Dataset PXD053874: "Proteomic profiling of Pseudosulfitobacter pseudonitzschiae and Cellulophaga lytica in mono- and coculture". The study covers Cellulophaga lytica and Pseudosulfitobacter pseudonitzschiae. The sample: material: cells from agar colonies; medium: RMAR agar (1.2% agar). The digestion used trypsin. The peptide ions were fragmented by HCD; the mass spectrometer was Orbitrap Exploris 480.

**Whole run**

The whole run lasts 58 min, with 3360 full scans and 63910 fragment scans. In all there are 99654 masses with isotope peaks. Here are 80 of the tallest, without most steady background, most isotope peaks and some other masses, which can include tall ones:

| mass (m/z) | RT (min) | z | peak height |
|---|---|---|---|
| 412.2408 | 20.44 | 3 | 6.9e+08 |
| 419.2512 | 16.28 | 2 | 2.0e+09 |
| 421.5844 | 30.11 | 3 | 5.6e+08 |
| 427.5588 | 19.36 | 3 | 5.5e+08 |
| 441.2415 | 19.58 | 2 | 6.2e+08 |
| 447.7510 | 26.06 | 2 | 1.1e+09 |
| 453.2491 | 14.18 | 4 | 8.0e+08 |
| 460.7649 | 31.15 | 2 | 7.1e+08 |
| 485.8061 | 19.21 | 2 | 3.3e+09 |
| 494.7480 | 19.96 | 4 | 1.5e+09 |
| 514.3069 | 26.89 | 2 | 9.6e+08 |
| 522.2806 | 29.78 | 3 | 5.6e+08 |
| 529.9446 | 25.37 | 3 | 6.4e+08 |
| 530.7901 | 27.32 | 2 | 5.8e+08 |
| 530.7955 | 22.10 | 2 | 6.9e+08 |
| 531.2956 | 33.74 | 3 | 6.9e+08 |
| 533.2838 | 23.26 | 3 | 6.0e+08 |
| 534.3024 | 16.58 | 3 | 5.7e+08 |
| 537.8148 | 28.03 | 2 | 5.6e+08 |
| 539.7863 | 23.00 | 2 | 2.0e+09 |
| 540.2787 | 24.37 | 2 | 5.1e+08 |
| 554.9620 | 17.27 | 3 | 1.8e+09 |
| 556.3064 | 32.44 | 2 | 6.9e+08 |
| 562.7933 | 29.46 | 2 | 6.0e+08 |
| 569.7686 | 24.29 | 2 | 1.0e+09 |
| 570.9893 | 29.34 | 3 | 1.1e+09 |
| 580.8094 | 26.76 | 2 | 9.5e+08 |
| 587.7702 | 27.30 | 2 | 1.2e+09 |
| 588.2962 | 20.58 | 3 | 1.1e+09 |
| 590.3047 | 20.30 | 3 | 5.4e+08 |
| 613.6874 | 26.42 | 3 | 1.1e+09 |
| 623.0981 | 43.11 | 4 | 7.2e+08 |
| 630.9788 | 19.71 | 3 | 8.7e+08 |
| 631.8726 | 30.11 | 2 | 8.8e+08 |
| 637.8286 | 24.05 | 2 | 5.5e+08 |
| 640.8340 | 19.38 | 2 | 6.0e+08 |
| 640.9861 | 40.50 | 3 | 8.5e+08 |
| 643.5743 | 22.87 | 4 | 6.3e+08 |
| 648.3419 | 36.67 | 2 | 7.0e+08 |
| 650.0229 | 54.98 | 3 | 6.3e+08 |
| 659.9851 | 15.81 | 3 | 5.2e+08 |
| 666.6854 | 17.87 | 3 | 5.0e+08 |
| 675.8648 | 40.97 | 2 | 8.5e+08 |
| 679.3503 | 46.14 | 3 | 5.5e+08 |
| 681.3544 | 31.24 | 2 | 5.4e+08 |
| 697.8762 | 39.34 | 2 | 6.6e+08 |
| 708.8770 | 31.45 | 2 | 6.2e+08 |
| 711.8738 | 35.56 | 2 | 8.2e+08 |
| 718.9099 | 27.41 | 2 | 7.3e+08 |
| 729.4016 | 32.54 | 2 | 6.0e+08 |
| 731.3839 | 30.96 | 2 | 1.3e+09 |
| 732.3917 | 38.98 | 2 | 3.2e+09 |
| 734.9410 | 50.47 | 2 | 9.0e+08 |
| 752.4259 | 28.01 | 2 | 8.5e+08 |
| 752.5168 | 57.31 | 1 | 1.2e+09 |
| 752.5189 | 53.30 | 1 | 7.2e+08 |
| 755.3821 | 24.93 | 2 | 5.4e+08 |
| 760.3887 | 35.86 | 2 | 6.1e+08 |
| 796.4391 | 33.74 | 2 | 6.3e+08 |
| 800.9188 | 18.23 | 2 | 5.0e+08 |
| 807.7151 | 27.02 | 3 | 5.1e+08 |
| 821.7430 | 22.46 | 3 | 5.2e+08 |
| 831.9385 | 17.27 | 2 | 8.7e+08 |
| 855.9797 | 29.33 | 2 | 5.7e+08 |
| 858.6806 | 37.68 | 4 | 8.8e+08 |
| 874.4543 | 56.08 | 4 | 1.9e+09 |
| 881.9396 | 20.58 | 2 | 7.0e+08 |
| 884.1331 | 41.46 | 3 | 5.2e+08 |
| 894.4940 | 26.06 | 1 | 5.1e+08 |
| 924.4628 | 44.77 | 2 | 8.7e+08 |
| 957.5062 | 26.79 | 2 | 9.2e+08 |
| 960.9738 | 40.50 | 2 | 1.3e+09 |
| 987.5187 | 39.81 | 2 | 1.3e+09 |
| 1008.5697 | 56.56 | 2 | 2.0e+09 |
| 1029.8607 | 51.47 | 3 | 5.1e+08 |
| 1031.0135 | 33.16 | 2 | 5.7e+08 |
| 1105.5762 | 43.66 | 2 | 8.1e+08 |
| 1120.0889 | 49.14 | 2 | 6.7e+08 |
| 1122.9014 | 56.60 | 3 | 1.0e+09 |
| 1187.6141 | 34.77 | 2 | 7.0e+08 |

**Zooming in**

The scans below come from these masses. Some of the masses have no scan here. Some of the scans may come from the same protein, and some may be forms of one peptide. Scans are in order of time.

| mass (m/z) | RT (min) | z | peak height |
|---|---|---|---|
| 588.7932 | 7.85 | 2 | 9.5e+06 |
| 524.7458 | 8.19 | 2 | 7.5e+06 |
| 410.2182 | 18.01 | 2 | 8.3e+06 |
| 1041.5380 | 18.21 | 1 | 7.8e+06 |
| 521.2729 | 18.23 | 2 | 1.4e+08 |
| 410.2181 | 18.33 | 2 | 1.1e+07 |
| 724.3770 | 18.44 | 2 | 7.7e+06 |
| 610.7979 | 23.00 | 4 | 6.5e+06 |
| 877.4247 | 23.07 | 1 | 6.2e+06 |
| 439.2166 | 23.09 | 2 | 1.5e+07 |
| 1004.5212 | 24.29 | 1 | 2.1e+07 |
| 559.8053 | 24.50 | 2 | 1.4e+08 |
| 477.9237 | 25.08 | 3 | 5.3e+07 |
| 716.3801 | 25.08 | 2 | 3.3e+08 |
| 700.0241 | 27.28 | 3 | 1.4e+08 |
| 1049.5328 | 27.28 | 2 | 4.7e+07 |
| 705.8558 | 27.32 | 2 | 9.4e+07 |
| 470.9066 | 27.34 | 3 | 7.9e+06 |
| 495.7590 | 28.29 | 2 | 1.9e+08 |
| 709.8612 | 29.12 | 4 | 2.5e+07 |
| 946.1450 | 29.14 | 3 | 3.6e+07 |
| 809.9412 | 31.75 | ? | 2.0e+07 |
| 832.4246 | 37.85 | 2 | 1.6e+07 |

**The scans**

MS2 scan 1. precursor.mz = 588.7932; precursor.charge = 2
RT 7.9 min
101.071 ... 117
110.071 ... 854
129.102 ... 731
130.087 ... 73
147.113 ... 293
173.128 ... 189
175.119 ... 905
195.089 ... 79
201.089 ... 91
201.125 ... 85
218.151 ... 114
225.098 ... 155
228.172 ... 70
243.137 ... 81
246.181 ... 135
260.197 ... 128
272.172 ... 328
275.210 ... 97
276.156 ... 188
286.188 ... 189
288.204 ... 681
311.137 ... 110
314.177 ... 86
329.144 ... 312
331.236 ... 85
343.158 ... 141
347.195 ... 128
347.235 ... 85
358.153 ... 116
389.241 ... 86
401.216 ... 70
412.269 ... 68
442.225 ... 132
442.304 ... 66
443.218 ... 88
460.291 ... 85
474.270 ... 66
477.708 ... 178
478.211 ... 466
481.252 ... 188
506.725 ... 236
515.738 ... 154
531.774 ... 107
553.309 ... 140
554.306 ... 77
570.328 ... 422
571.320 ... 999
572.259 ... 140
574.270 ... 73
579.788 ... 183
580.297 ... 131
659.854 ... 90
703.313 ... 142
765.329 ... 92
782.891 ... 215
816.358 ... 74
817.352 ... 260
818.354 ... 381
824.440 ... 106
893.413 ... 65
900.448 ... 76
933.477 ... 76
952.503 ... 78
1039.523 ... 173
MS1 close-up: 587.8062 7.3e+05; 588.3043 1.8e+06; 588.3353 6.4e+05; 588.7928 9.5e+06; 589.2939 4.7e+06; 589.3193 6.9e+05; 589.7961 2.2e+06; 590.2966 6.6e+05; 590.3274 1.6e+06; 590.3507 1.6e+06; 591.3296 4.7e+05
Peak identities:
H immonium 110.07
y1-H2O 129.10
y1-NH3 130.09
y1 147.11
b2 225.10
y2 275.21
y3 412.27
b8-H2O^2+ 506.73
b8^2+ 515.74
parent-H2O^2+ 579.79
b6 765.33
y7 952.50
y8 1039.52
Potential peptides:
#1 HSVDYYHKK: secure, 99%
From: succinate dehydrogenase (Celly_1407, F0RHX0)

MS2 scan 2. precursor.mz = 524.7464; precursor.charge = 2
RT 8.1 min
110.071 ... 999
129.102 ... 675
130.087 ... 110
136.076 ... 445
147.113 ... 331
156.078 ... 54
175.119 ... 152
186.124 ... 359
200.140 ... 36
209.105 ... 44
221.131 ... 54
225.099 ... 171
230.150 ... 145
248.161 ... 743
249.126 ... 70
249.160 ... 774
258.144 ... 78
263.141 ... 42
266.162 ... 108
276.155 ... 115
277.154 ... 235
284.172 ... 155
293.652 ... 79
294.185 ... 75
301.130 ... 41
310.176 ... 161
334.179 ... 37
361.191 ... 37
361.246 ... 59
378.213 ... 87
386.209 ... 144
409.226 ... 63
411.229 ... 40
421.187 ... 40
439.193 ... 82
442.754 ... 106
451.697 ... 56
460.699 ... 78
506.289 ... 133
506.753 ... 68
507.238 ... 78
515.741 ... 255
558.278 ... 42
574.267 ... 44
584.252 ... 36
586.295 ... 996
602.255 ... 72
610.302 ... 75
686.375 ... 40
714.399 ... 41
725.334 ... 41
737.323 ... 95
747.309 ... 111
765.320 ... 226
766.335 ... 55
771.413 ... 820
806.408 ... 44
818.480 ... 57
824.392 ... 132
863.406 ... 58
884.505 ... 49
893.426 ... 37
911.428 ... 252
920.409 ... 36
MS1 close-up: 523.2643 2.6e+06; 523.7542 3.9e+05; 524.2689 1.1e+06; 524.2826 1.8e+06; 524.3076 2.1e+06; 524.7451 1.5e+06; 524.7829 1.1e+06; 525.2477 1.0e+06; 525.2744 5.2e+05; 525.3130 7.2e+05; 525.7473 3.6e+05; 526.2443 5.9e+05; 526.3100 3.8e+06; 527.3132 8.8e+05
Compared with scan 1, this peptide measures about 128.09 Da lighter. Shared peaks include scan 1's b2, b6 and y1. Moved by the same mass, divided by the ion's charge: that scan's b8^2+ to 451.70 (b7^2+ here), y3 to 284.17 (y2 here), y7 to 824.39 (y6 here), y8 to 911.43 (y7 here).
Peak identities:
H immonium 110.07
y1-H2O 129.10
y1-NH3 130.09
Y immonium 136.08
y1 147.11
b2 225.10
y2-H2O 266.16
y2 284.17
b4-H2O 421.19
b4 439.19
b7^2+ 451.70
parent-H2O^2+ 515.74
b5-H2O 584.25
b5 602.26
y4 610.30
y5 725.33
a6 737.32
b6-H2O 747.31
b6 765.32
y6 824.39
y7-H2O 893.43
y7 911.43
Potential peptides:
#1 HSVDYYHK: secure, 99%
From: succinate dehydrogenase (Celly_1407, F0RHX0)

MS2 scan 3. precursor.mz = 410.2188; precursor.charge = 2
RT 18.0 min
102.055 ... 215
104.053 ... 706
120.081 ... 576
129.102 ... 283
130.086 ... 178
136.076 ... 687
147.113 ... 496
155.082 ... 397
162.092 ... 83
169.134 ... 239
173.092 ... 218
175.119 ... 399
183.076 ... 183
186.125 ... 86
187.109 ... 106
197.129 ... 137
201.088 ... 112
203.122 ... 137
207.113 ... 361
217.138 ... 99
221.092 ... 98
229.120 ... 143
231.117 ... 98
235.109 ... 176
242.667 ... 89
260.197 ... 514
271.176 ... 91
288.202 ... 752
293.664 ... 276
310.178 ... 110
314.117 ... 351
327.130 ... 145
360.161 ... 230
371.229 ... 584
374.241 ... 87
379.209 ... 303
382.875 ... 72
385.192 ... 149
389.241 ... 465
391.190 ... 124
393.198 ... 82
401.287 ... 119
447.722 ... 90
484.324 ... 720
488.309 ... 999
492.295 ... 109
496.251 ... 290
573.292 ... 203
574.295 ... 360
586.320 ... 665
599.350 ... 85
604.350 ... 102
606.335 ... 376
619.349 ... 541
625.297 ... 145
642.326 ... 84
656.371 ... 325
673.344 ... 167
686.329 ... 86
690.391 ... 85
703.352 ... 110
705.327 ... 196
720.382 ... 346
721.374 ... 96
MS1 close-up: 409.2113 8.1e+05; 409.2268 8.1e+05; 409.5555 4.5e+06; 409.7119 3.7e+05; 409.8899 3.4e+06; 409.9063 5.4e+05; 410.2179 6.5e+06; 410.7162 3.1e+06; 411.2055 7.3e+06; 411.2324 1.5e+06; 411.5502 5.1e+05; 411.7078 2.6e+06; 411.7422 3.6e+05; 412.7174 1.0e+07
Peak identities:
a1 102.06
M immonium 104.05
y1-H2O 129.10
y1-NH3 130.09
y1 147.11
a2 173.09
b2-H2O 183.08
b2 201.09
y2 260.20
y5^2+ 310.18
b3-H2O 314.12
internal MVE 360.16
y3-H2O 371.23
y3 389.24
y4 488.31
y5 619.35
y6 690.39
Potential peptides:
#1 EAMVEIK: secure, 99%
From: succinate dehydrogenase (Celly_1407, F0RHX0)

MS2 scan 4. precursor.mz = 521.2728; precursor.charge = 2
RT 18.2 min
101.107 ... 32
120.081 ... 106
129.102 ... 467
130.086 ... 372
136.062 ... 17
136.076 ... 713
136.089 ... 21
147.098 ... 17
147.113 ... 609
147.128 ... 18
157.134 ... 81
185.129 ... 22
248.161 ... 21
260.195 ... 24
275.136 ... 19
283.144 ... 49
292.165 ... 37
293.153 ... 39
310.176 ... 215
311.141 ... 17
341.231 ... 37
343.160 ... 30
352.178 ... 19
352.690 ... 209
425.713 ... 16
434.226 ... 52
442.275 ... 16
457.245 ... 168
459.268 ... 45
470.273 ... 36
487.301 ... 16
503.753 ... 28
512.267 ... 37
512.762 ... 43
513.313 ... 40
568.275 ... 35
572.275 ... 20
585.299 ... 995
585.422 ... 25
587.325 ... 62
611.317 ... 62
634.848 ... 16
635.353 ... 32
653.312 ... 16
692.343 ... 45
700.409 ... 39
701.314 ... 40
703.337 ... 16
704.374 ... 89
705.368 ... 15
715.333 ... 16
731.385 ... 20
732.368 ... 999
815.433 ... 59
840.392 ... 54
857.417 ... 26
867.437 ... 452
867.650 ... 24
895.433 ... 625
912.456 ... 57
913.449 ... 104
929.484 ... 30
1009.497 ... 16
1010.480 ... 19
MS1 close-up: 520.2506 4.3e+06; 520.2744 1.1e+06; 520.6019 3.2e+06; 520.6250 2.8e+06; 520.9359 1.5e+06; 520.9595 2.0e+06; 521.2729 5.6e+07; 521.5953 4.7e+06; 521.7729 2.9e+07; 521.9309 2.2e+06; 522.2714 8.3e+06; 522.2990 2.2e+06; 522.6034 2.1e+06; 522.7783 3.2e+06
Peak identities:
K immonium 101.11
F immonium 120.08
y1-H2O 129.10
y1-NH3 130.09
Y immonium 136.08
y1 147.11
a2 157.13
b2 185.13
internal FY-CO 283.14
y2-H2O 292.17
b5^2+ 293.15
y2 310.18
internal FY 311.14
b3 341.23
a4 442.28
y3 457.25
b4 470.27
parent-H2O^2+ 512.27
parent-NH3^2+ 512.76
b5-NH3 568.28
y4 572.28
b5 585.30
y5 701.31
a6 704.37
b6 732.37
y6-NH3 840.39
y6 857.42
a7 867.44
b7 895.43
Potential peptides:
#1 ALREDFYK: secure, 99%
From: succinate dehydrogenase (Celly_1407, F0RHX0)
Likely also present: LNDLQGNLR, charge 2, m/z 521.79; its peaks: b3 343.16, y4 459.27, y5 587.33, y6 700.41, y7 815.43, y8 929.48

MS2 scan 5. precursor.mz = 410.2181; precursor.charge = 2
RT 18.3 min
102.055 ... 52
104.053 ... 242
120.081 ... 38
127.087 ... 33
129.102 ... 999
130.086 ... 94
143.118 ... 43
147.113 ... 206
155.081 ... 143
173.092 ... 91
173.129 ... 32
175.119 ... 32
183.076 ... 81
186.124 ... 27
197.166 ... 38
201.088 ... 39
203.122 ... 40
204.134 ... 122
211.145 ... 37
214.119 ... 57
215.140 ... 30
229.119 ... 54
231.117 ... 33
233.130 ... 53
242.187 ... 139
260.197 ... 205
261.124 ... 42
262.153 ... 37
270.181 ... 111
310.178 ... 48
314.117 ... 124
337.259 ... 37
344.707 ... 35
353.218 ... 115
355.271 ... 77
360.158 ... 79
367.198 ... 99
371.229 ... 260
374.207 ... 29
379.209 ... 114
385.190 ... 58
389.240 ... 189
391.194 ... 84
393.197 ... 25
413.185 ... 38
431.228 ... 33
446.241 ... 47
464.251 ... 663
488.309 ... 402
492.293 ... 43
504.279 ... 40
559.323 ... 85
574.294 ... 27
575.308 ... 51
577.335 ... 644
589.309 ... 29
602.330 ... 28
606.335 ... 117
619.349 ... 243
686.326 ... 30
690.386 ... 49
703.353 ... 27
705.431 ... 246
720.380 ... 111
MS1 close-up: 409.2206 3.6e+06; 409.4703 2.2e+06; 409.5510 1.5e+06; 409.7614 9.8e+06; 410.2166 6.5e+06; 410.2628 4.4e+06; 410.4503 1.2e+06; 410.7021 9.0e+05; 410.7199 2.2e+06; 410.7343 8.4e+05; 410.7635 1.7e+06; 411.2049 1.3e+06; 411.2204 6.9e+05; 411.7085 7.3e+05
The same precursor as scan 3 and at about the same time. Shared peaks include scan 3's b2, y1, y2, y3, y4, y5, y5^2+ and y6.
Peak identities:
a1 102.06
M immonium 104.05
y1-H2O 129.10
y1-NH3 130.09
y1 147.11
a2 173.09
b2-H2O 183.08
b2 201.09
y2-H2O 242.19
y2 260.20
y5^2+ 310.18
b3-H2O 314.12
internal MVE 360.16
y3-H2O 371.23
y3 389.24
b4-H2O 413.19
y4 488.31
y5 619.35
y6 690.39
Potential peptides:
#1 EAMVEIK: secure, 99%
From: succinate dehydrogenase (Celly_1407, F0RHX0)

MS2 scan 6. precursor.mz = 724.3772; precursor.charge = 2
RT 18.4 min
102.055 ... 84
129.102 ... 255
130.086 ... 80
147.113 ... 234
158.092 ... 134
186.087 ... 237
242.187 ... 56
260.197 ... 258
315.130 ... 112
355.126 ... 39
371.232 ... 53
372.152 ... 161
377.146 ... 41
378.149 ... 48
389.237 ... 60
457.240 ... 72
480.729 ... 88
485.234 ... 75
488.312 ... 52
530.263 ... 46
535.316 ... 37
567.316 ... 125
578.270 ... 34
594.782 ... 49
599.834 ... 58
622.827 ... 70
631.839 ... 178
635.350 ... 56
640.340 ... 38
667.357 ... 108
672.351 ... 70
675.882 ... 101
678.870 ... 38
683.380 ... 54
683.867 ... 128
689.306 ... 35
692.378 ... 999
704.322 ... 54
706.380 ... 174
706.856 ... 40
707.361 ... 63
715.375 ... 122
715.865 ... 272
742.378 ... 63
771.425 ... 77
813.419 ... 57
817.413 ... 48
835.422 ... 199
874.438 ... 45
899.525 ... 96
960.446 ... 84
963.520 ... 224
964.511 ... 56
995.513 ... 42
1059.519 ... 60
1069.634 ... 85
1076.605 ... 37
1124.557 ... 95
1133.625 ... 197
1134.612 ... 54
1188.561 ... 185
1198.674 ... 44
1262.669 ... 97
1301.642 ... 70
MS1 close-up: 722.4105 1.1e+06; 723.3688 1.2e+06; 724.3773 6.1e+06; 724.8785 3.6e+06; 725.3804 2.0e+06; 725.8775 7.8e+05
Compared with scan 3, the neutral mass is about 628.32 Da heavier. Recurring here: scan 3's y1, y2, y3 and y4.
Peak identities:
E immonium 102.06
y1-H2O 129.10
y1-NH3 130.09
y1 147.11
a2 158.09
b2 186.09
y2-H2O 242.19
y2 260.20
b3 315.13
b4-NH3 355.13
y3-H2O 371.23
b4 372.15
y3 389.24
a5 457.24
b9^2+ 480.73
b5 485.23
y4 488.31
b10^2+ 530.26
y10-CH4SO^2+ 535.32
y10^2+ 567.32
b11^2+ 594.78
y11-H2O^2+ 622.83
y11^2+ 631.84
y5 635.35
y12^2+ 667.36
parent-CH4SO^2+ 692.38
y6 706.38
parent-H2O^2+ 715.38
parent-NH3^2+ 715.87
b7 742.38
y7-CH4SO 771.43
b8 813.42
y7-H2O 817.41
y7 835.42
y8-CH4SO 899.53
b9 960.45
y8 963.52
b10-CH4SO 995.51
b10 1059.52
y10-CH4SO 1069.63
y9 1076.61
b11-CH4SO 1124.56
y10 1133.63
b11 1188.56
y11-CH4SO 1198.67
y11 1262.67
b12 1301.64
Potential peptides:
#1 NAEGLKEAM[Oxidation]VEIK: secure, 99%
From: succinate dehydrogenase (Celly_1407, F0RHX0)

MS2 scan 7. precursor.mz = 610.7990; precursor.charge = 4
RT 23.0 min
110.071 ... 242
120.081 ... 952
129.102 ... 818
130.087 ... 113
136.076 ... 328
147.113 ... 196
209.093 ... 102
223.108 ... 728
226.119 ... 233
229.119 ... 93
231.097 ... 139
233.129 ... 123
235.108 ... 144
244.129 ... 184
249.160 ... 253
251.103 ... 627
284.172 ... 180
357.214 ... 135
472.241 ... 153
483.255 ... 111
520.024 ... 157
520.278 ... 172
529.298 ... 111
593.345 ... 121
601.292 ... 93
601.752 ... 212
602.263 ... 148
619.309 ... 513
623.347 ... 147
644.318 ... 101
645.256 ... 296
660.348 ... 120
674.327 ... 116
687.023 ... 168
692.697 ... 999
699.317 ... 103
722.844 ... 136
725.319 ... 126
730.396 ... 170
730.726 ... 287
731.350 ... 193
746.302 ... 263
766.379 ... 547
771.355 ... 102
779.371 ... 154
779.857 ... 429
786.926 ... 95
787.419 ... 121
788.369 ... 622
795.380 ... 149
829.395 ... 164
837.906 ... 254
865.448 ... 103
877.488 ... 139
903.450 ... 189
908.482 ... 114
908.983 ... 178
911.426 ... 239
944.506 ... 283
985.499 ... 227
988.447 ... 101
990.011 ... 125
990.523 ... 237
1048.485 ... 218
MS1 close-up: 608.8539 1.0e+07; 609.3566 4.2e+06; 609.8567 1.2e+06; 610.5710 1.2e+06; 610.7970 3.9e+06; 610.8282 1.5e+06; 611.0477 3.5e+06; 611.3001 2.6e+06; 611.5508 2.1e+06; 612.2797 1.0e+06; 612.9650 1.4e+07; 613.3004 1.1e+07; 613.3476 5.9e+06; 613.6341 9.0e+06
Relative to scan 2, this peptide measures about 1391.69 Da heavier. Recurring here: that scan's y1, y2, y5 and y7.
Peak identities:
H immonium 110.07
F immonium 120.08
y1-H2O 129.10
y1-NH3 130.09
Y immonium 136.08
y1 147.11
b2-H2O 226.12
internal ID 229.12
b2 244.13
y2 284.17
b3 357.21
b4 472.24
b5 619.31
y11^2+ 674.33
y5 725.32
y12^2+ 731.35
b6 766.38
y13-H2O^2+ 779.37
y13-NH3^2+ 779.86
y13^2+ 788.37
y14-NH3^2+ 829.40
y14^2+ 837.91
b7 865.45
y7 911.43
y8 1048.49
Potential peptides:
#1 DKIDFFVNNNGKHSVDYYHK: secure, 99%
From: succinate dehydrogenase (Celly_1407, F0RHX0)

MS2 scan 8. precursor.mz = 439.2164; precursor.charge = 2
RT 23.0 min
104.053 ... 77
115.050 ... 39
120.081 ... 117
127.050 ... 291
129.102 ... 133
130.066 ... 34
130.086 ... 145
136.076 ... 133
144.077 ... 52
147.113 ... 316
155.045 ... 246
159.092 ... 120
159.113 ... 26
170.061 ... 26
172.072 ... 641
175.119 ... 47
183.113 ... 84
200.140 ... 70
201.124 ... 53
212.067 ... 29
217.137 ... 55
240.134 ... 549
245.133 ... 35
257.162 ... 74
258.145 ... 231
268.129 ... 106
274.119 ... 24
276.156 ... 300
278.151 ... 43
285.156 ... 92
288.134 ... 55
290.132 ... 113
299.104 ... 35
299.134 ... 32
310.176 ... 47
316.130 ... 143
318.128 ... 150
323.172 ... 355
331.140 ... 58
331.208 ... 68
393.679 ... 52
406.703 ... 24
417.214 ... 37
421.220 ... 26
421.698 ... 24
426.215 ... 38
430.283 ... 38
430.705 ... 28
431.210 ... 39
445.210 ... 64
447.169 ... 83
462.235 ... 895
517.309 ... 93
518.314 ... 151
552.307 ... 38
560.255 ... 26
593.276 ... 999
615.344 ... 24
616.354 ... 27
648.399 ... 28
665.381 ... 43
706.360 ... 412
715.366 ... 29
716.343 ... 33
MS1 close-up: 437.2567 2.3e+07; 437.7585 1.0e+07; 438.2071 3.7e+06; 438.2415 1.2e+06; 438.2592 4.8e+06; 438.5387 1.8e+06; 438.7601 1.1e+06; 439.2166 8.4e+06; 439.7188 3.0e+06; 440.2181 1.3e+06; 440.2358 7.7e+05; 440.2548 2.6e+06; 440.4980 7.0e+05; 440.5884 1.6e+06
Peak identities:
M immonium 104.05
y1-H2O 129.10
y1-NH3 130.09
a2 144.08
y1 147.11
b2-NH3 155.05
W immonium 159.09
b2 172.07
internal IM-CO 217.14
internal IM 245.13
a3 257.16
y2-H2O 258.15
b3-NH3 268.13
y2 276.16
b3 285.16
y4-H2O^2+ 288.13
internal MW-CO 290.13
internal WE 316.13
internal MW 318.13
parent-NH3^2+ 430.71
internal IMW 431.21
y3-NH3 445.21
internal MWE 447.17
y3 462.24
internal IMWE 560.26
y4 593.28
y5 706.36
Potential peptides:
#1 GNIMWEK: secure, 99%
From: succinate dehydrogenase (Celly_1407, F0RHX0)

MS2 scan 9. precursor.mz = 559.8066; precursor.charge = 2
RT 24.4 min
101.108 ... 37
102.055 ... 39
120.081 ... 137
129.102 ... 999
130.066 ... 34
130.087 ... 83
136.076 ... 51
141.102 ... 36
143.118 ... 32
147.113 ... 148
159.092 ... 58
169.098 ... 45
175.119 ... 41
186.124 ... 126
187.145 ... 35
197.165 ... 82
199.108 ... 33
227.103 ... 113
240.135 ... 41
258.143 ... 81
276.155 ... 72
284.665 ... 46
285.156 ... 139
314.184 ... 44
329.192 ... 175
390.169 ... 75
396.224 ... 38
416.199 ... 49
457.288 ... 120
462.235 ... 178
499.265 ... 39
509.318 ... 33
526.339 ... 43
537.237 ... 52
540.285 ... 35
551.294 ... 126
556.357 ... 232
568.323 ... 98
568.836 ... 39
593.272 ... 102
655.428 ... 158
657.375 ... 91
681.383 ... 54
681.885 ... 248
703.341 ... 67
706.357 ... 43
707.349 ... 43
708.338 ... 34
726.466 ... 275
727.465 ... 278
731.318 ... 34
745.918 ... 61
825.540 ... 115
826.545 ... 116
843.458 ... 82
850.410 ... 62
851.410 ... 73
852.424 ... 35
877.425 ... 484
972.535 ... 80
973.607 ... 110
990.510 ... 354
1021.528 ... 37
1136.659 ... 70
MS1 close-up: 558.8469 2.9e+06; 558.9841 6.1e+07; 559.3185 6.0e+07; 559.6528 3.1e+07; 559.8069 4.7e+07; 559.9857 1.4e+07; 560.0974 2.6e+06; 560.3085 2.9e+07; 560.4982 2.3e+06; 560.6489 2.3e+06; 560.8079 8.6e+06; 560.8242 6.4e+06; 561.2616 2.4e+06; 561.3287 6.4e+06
Compared with scan 8, this peptide measures about 241.18 Da heavier. The peaks in common include scan 8's y1, y2, y3, y4 and y5. Moved by the same mass: scan 8's b3 to 526.34 (b5 here).
Peak identities:
a1 101.11
E immonium 102.06
y1-H2O 129.10
y1-NH3 130.09
y1 147.11
W immonium 159.09
y2-H2O 258.14
y2 276.16
internal LGN 285.16
b6^2+ 329.19
b4-NH3 396.22
internal GNIM 416.20
y3 462.24
b5 526.34
parent-NH3^2+ 551.29
y4 593.27
b6 657.38
y5 706.36
b7 843.46
y7 877.43
y8 990.51
Potential peptides:
#1 KLGNIMWEK: secure, 99%
From: succinate dehydrogenase (Celly_1407, F0RHX0)
Likely also present: GKGAPEYFVAVVKPGR, charge 3, m/z 558.98; its peaks: y1 175.12, b2 186.12, b4 314.18, y4 457.29, y5 556.36, y6 655.43, b7 703.34, y7 726.47, b8 850.41

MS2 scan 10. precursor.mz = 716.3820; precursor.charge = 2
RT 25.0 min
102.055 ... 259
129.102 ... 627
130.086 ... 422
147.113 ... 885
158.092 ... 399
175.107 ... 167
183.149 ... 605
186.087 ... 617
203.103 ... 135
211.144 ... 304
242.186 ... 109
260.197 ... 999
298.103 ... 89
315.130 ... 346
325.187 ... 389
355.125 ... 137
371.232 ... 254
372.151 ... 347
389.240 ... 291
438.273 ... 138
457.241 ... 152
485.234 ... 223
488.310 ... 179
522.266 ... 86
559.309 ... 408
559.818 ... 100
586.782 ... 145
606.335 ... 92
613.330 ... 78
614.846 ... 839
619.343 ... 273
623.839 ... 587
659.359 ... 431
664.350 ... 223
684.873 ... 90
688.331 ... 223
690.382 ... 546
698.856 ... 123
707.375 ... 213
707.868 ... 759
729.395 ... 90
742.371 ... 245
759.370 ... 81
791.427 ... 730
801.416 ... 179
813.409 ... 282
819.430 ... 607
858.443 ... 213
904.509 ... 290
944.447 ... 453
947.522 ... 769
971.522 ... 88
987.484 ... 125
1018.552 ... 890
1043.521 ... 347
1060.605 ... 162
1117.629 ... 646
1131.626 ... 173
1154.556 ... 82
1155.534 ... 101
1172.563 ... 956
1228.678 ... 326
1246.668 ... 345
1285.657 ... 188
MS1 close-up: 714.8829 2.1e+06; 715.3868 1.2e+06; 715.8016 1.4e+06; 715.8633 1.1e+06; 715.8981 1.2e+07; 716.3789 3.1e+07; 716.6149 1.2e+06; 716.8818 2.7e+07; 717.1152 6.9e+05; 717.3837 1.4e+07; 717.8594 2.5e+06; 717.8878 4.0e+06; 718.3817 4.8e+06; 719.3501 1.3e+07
Compared with scan 6, this peptide measures about 15.99 Da lighter. Shared peaks include that scan's b4, b5, b7, b8, y1, y2, y3 and y4. Moved by the same mass, divided by the ion's charge: scan 6's b9 to 944.45, b10 to 1043.52, b10^2+ to 522.27, b11 to 1172.56, b11^2+ to 586.78.
Peak identities:
E immonium 102.06
y1-H2O 129.10
y1-NH3 130.09
y1 147.11
a2 158.09
b2 186.09
y2-H2O 242.19
y2 260.20
b3-NH3 298.10
b3 315.13
b4-NH3 355.13
y3-H2O 371.23
b4 372.15
y3 389.24
a5 457.24
b5 485.23
y4 488.31
b10^2+ 522.27
b11^2+ 586.78
b6 613.33
y5 619.34
y11^2+ 623.84
y12^2+ 659.36
y6 690.38
parent-H2O^2+ 707.38
parent-NH3^2+ 707.87
b7 742.37
y7-H2O 801.42
b8 813.41
y7 819.43
b9 944.45
y8 947.52
b10 1043.52
y9 1060.61
y10 1117.63
b11-H2O 1154.56
b11-NH3 1155.53
b11 1172.56
y11 1246.67
b12 1285.66
Potential peptides:
#1 NAEGLKEAMVEIK: secure, 99%
From: succinate dehydrogenase (Celly_1407, F0RHX0)

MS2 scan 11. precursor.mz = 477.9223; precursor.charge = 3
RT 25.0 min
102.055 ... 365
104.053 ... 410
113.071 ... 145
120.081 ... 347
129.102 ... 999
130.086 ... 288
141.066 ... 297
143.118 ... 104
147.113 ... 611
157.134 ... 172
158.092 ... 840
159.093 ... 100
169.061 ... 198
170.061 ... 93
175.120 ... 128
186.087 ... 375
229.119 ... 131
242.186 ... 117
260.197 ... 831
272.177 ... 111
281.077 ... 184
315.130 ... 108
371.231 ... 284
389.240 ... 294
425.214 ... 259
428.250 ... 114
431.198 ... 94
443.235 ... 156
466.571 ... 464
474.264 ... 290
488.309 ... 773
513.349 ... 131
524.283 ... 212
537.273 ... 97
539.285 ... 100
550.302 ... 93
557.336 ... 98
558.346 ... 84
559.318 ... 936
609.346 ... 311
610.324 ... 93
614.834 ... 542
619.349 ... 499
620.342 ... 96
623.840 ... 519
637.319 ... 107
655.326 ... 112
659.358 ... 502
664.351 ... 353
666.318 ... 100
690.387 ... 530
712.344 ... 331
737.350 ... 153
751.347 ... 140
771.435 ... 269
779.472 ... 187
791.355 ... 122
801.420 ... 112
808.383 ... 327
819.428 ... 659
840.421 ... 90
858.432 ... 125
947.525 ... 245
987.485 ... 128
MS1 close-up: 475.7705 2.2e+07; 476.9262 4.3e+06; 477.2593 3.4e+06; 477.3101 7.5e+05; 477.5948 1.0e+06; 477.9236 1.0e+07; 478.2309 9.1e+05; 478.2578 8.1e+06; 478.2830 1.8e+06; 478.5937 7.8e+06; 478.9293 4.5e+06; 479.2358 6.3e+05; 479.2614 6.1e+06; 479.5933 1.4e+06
The same neutral mass as scan 10, at another charge and at about the same time. The peaks in common include scan 10's y3, y4, y5, y6, y7, y8, y11^2+ and y12^2+.
Peak identities:
E immonium 102.06
M immonium 104.05
y1-H2O 129.10
y1-NH3 130.09
y1 147.11
a2 158.09
b2-NH3 169.06
b2 186.09
internal VE 229.12
y2-H2O 242.19
y2 260.20
b3 315.13
y3-H2O 371.23
y3 389.24
internal EGLK 428.25
internal EAMV 431.20
y8^2+ 474.26
y4 488.31
y10^2+ 559.32
y11-H2O^2+ 614.83
y5 619.35
y11^2+ 623.84
y12^2+ 659.36
y6 690.39
y7-H2O 801.42
y7 819.43
y8 947.53
Potential peptides:
#1 NAEGLKEAMVEIK: secure, 99%
From: succinate dehydrogenase (Celly_1407, F0RHX0)

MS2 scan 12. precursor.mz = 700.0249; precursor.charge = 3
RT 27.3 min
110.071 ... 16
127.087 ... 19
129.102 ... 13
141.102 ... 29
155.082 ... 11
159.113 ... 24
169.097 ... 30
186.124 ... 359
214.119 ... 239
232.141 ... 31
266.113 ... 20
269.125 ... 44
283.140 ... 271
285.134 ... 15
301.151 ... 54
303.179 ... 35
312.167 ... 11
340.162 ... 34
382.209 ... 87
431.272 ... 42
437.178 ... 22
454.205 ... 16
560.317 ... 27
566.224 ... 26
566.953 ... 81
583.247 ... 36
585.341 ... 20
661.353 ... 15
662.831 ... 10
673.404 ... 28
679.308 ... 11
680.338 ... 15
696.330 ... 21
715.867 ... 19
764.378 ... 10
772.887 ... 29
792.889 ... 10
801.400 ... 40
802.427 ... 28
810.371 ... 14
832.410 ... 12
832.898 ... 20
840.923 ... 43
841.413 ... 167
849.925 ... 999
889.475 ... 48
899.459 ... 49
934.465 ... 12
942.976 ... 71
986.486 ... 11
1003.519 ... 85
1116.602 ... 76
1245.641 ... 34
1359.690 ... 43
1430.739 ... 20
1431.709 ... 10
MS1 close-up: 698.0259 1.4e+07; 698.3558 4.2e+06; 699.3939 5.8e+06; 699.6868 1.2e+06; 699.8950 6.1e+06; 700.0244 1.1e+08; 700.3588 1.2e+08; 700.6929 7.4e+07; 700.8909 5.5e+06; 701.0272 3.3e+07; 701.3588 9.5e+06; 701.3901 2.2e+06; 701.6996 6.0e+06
Peak identities:
internal PG-CO 127.09
internal PG 155.08
a2 186.12
b2 214.12
y2 232.14
internal PGN 269.13
b3-H2O 283.14
b3 301.15
y3 303.18
internal PGNA 340.16
b4-H2O 382.21
y4 431.27
internal PGNAN 454.21
y5 560.32
internal PGNANE 583.25
y6 673.40
y13^2+ 715.87
y14-NH3^2+ 764.38
y14^2+ 772.89
y15-NH3^2+ 792.89
y15^2+ 801.40
y16-H2O^2+ 840.92
y16-NH3^2+ 841.41
y16^2+ 849.93
y8 889.48
y17^2+ 899.46
y18-NH3^2+ 934.47
y18^2+ 942.98
y9-NH3 986.49
y9 1003.52
y10 1116.60
y11 1245.64
y12 1359.69
Potential peptides:
#1 NVSVPGNANELNSELEKAGR: secure, 99%
From: succinate dehydrogenase (Celly_1407, F0RHX0)

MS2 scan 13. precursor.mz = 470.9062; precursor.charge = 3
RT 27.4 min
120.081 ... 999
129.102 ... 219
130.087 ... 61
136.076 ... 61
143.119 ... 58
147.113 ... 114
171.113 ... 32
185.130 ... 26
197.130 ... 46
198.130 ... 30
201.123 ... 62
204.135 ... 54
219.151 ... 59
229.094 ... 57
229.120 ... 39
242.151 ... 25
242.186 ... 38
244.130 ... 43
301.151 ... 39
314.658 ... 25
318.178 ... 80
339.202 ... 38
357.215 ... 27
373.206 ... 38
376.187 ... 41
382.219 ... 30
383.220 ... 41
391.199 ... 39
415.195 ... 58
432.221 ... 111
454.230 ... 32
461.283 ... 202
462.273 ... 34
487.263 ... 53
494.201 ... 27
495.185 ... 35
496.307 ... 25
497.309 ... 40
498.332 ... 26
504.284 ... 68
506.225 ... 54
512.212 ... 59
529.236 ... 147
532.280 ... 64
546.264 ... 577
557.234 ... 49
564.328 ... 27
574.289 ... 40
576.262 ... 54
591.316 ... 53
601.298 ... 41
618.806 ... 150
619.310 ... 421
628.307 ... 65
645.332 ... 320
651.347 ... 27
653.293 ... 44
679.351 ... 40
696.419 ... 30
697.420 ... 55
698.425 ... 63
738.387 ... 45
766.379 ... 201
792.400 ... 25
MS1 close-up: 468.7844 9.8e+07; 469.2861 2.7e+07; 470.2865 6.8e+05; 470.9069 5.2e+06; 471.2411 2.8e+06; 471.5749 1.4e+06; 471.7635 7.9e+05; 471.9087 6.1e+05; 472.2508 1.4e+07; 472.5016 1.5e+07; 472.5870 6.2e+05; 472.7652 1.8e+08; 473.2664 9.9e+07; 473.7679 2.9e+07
Against scan 7, this peptide measures about 1029.47 Da lighter. Shared peaks include that scan's b2, b3, b5, b6 and y1.
Peak identities:
F immonium 120.08
y1-H2O 129.10
y1-NH3 130.09
y1 147.11
internal ID-CO 201.12
y2 204.14
internal NN 229.09
internal ID 229.12
internal KI 242.19
b2 244.13
y3-NH3 301.15
y6-NH3^2+ 314.66
y3 318.18
b3-H2O 339.20
b3 357.22
internal IDF 376.19
y4-NH3 415.20
y4 432.22
b4-H2O 454.23
internal KIDF 504.28
y5-NH3 529.24
y5 546.26
a5 591.32
b5-H2O 601.30
b5 619.31
y6-NH3 628.31
y6 645.33
a6 738.39
b6 766.38
y7 792.40
Potential peptides:
#1 DKIDFFVNNNGK: secure, 99%
From: succinate dehydrogenase (Celly_1407, F0RHX0)

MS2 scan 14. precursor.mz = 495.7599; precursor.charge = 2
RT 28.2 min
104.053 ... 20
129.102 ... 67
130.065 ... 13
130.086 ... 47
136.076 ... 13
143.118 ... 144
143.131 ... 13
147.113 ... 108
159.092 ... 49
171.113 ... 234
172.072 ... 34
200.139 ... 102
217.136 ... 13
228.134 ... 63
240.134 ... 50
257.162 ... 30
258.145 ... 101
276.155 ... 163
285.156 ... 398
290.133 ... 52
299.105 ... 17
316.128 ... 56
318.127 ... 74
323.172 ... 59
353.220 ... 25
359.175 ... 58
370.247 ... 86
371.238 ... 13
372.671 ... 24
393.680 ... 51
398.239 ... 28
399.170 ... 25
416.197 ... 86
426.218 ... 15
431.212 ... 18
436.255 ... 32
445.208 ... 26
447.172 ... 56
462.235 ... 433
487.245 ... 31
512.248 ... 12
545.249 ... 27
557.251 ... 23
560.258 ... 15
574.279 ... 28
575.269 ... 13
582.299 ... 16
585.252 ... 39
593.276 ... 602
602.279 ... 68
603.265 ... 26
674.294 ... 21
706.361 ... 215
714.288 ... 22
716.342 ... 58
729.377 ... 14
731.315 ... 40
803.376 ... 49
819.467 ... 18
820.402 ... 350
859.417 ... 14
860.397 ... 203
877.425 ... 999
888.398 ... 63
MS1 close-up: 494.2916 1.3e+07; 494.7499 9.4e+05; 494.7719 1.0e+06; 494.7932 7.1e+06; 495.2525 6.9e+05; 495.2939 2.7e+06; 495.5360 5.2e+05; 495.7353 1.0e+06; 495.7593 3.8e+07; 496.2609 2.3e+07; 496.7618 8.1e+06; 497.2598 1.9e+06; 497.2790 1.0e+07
Relative to scan 8, the neutral mass is about 113.09 Da heavier. Recurring here: scan 8's y1, y2, y3, y4 and y5. Moved by the same mass: scan 8's b2 to 285.16 (b3 here), b3 to 398.24 (b4 here).
Peak identities:
M immonium 104.05
y1-H2O 129.10
y1-NH3 130.09
a2 143.12
y1 147.11
W immonium 159.09
b2 171.11
internal GN 172.07
internal NI-CO 200.14
internal NI 228.13
a3 257.16
y2-H2O 258.15
y2 276.16
b3 285.16
internal MW-CO 290.13
internal WE 316.13
internal MW 318.13
internal NIM 359.18
a4 370.25
b4 398.24
internal GNIM 416.20
internal IMW 431.21
y3-NH3 445.21
internal MWE 447.17
y3 462.24
parent-NH3^2+ 487.25
b5-NH3 512.25
internal IMWE 560.26
y4-H2O 575.27
y4 593.28
y5 706.36
y6-NH3 803.38
y6 820.40
y7-H2O 859.42
y7-NH3 860.40
y7 877.43
Potential peptides:
#1 LGNIMWEK: secure, 99%
From: succinate dehydrogenase (Celly_1407, F0RHX0)

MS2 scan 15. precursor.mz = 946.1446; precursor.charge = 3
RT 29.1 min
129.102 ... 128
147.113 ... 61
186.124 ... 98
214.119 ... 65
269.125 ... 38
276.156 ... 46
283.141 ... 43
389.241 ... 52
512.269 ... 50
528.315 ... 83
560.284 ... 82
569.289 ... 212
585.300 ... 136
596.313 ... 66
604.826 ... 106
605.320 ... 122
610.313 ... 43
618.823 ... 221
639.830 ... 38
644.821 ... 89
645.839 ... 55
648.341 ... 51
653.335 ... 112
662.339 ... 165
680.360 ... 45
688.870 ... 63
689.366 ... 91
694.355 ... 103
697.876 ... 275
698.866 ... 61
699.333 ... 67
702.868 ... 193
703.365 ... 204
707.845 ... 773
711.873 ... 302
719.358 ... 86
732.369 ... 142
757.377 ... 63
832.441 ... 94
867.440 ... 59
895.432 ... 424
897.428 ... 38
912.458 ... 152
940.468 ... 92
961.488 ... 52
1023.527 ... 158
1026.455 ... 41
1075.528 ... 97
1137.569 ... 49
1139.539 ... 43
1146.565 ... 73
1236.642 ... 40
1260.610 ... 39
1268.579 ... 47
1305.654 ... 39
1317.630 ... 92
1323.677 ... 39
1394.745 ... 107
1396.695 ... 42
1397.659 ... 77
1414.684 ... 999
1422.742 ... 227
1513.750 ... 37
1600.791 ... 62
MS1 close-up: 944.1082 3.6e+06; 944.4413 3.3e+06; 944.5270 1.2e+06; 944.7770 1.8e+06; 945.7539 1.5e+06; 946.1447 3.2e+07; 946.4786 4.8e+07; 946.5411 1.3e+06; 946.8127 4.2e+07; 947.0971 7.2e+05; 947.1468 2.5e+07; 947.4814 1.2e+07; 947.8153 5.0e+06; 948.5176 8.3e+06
Relative to scan 4, this peptide measures about 1794.88 Da heavier. The peaks in common include scan 4's b5, b6, b7 and y1.
Peak identities:
y1-H2O 129.10
y1 147.11
internal NV-CO 186.12
internal NV 214.12
internal PGN 269.13
y2 276.16
y3 389.24
b8^2+ 512.27
b9-H2O^2+ 560.28
b9^2+ 569.29
b5 585.30
y5 605.32
b10-NH3^2+ 610.31
b10^2+ 618.82
b11-H2O^2+ 653.34
b11^2+ 662.34
y13-NH3^2+ 699.33
b12-H2O^2+ 702.87
b12-NH3^2+ 703.37
y13^2+ 707.85
b12^2+ 711.87
y6 719.36
b6 732.37
y14^2+ 757.38
y7 832.44
a7 867.44
b7 895.43
parent-NH3^3+ 940.47
y8 961.49
b8 1023.53
y9 1075.53
b9 1137.57
y10 1146.57
b10 1236.64
y11 1260.61
b11-H2O 1305.65
y12 1317.63
b11 1323.68
a12 1394.75
y13-NH3 1397.66
y13 1414.68
b12 1422.74
y14 1513.75
y15 1600.79
Potential peptides:
#1 ALREDFYKNVSVPGNANELNSELEK: secure, 99%
From: succinate dehydrogenase (Celly_1407, F0RHX0)

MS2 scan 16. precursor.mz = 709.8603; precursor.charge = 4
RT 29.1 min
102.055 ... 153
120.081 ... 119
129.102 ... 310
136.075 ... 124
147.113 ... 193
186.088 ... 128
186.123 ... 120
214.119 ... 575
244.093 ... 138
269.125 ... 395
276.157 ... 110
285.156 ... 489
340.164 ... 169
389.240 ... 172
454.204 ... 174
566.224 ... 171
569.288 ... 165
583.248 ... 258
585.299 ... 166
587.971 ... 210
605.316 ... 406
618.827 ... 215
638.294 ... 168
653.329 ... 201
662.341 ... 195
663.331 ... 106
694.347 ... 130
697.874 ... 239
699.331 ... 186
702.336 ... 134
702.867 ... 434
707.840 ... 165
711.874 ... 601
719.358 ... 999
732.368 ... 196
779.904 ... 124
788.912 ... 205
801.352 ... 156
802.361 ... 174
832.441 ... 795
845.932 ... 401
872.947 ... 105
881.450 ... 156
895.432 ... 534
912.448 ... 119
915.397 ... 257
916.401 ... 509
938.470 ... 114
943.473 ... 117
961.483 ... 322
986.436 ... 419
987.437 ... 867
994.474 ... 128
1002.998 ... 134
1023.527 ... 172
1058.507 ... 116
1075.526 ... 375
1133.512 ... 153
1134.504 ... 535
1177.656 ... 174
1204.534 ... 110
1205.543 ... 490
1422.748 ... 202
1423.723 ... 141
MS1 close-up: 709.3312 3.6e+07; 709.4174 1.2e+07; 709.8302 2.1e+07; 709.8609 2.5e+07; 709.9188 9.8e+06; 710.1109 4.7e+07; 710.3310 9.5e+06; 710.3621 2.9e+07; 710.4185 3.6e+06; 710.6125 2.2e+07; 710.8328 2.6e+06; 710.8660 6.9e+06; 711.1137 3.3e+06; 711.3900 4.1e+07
The same neutral mass as scan 15, at another charge and at about the same time. Recurring here: that scan's y2, y3, y5, y6, y7, y8, y9 and y13^2+.
Peak identities:
E immonium 102.06
F immonium 120.08
y1-H2O 129.10
Y immonium 136.08
y1 147.11
internal NA 186.09
internal NE 244.09
internal PGN 269.13
y2 276.16
internal PGNA 340.16
y3 389.24
internal PGNAN 454.20
b9^2+ 569.29
internal PGNANE 583.25
b5 585.30
b16^3+ 587.97
y5 605.32
b10^2+ 618.83
b11-H2O^2+ 653.33
b11^2+ 662.34
y13-NH3^2+ 699.33
y6-NH3 702.34
b12-H2O^2+ 702.87
y13^2+ 707.84
b12^2+ 711.87
y6 719.36
b6 732.37
b14-H2O^2+ 779.90
b14^2+ 788.91
y7 832.44
b15^2+ 845.93
b16-NH3^2+ 872.95
b16^2+ 881.45
b7 895.43
b17^2+ 938.47
y8-H2O 943.47
y8 961.48
b18-NH3^2+ 994.47
b18^2+ 1003.00
b8 1023.53
y9-NH3 1058.51
y9 1075.53
b12 1422.75
Potential peptides:
#1 ALREDFYKNVSVPGNANELNSELEK: secure, 99%
From: succinate dehydrogenase (Celly_1407, F0RHX0)
Likely also present: VNAFANYNFSDR, charge 2, m/z 709.33; its peaks: b2 214.12, b3 285.16, y5 638.29, y6 801.35, y7 915.40, y8 986.44, y10 1204.53

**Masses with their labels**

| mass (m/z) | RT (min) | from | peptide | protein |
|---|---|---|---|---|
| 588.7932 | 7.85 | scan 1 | HSVDYYHKK | succinate dehydrogenase (F0RHX0) |
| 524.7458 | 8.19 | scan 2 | HSVDYYHK | succinate dehydrogenase (F0RHX0) |
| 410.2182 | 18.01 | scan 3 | EAMVEIK | succinate dehydrogenase (F0RHX0) |
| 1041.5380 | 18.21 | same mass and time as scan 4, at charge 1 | ALREDFYK | succinate dehydrogenase (F0RHX0) |
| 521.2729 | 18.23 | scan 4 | ALREDFYK | succinate dehydrogenase (F0RHX0) |
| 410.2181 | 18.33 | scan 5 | EAMVEIK | succinate dehydrogenase (F0RHX0) |
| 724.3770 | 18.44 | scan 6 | NAEGLKEAM[Oxidation]VEIK | succinate dehydrogenase (F0RHX0) |
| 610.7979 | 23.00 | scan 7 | DKIDFFVNNNGKHSVDYYHK | succinate dehydrogenase (F0RHX0) |
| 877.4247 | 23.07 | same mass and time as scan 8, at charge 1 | GNIMWEK | succinate dehydrogenase (F0RHX0) |
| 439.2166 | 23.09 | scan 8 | GNIMWEK | succinate dehydrogenase (F0RHX0) |
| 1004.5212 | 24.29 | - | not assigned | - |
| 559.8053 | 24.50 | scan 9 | KLGNIMWEK | succinate dehydrogenase (F0RHX0) |
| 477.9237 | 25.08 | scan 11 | NAEGLKEAMVEIK | succinate dehydrogenase (F0RHX0) |
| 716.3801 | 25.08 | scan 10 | NAEGLKEAMVEIK | succinate dehydrogenase (F0RHX0) |
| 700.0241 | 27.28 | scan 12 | NVSVPGNANELNSELEKAGR | succinate dehydrogenase (F0RHX0) |
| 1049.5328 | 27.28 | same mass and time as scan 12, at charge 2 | NVSVPGNANELNSELEKAGR | succinate dehydrogenase (F0RHX0) |
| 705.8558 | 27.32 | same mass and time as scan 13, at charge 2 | DKIDFFVNNNGK | succinate dehydrogenase (F0RHX0) |
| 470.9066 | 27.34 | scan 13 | DKIDFFVNNNGK | succinate dehydrogenase (F0RHX0) |
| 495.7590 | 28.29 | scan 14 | LGNIMWEK | succinate dehydrogenase (F0RHX0) |
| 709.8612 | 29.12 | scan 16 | ALREDFYKNVSVPGNANELNSELEK | succinate dehydrogenase (F0RHX0) |
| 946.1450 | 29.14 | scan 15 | ALREDFYKNVSVPGNANELNSELEK | succinate dehydrogenase (F0RHX0) |
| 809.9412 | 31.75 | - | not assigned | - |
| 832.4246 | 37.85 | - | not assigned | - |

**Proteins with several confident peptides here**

- Scans 1, 2, 3, 4, 5, 6, 7, 8, 9, 10, 11, 12, 13, 14, 15 and 16: 12 peptides of succinate dehydrogenase (Celly_1407, F0RHX0). These scans cover residues 514-542 and 548-588 of its 671 residues.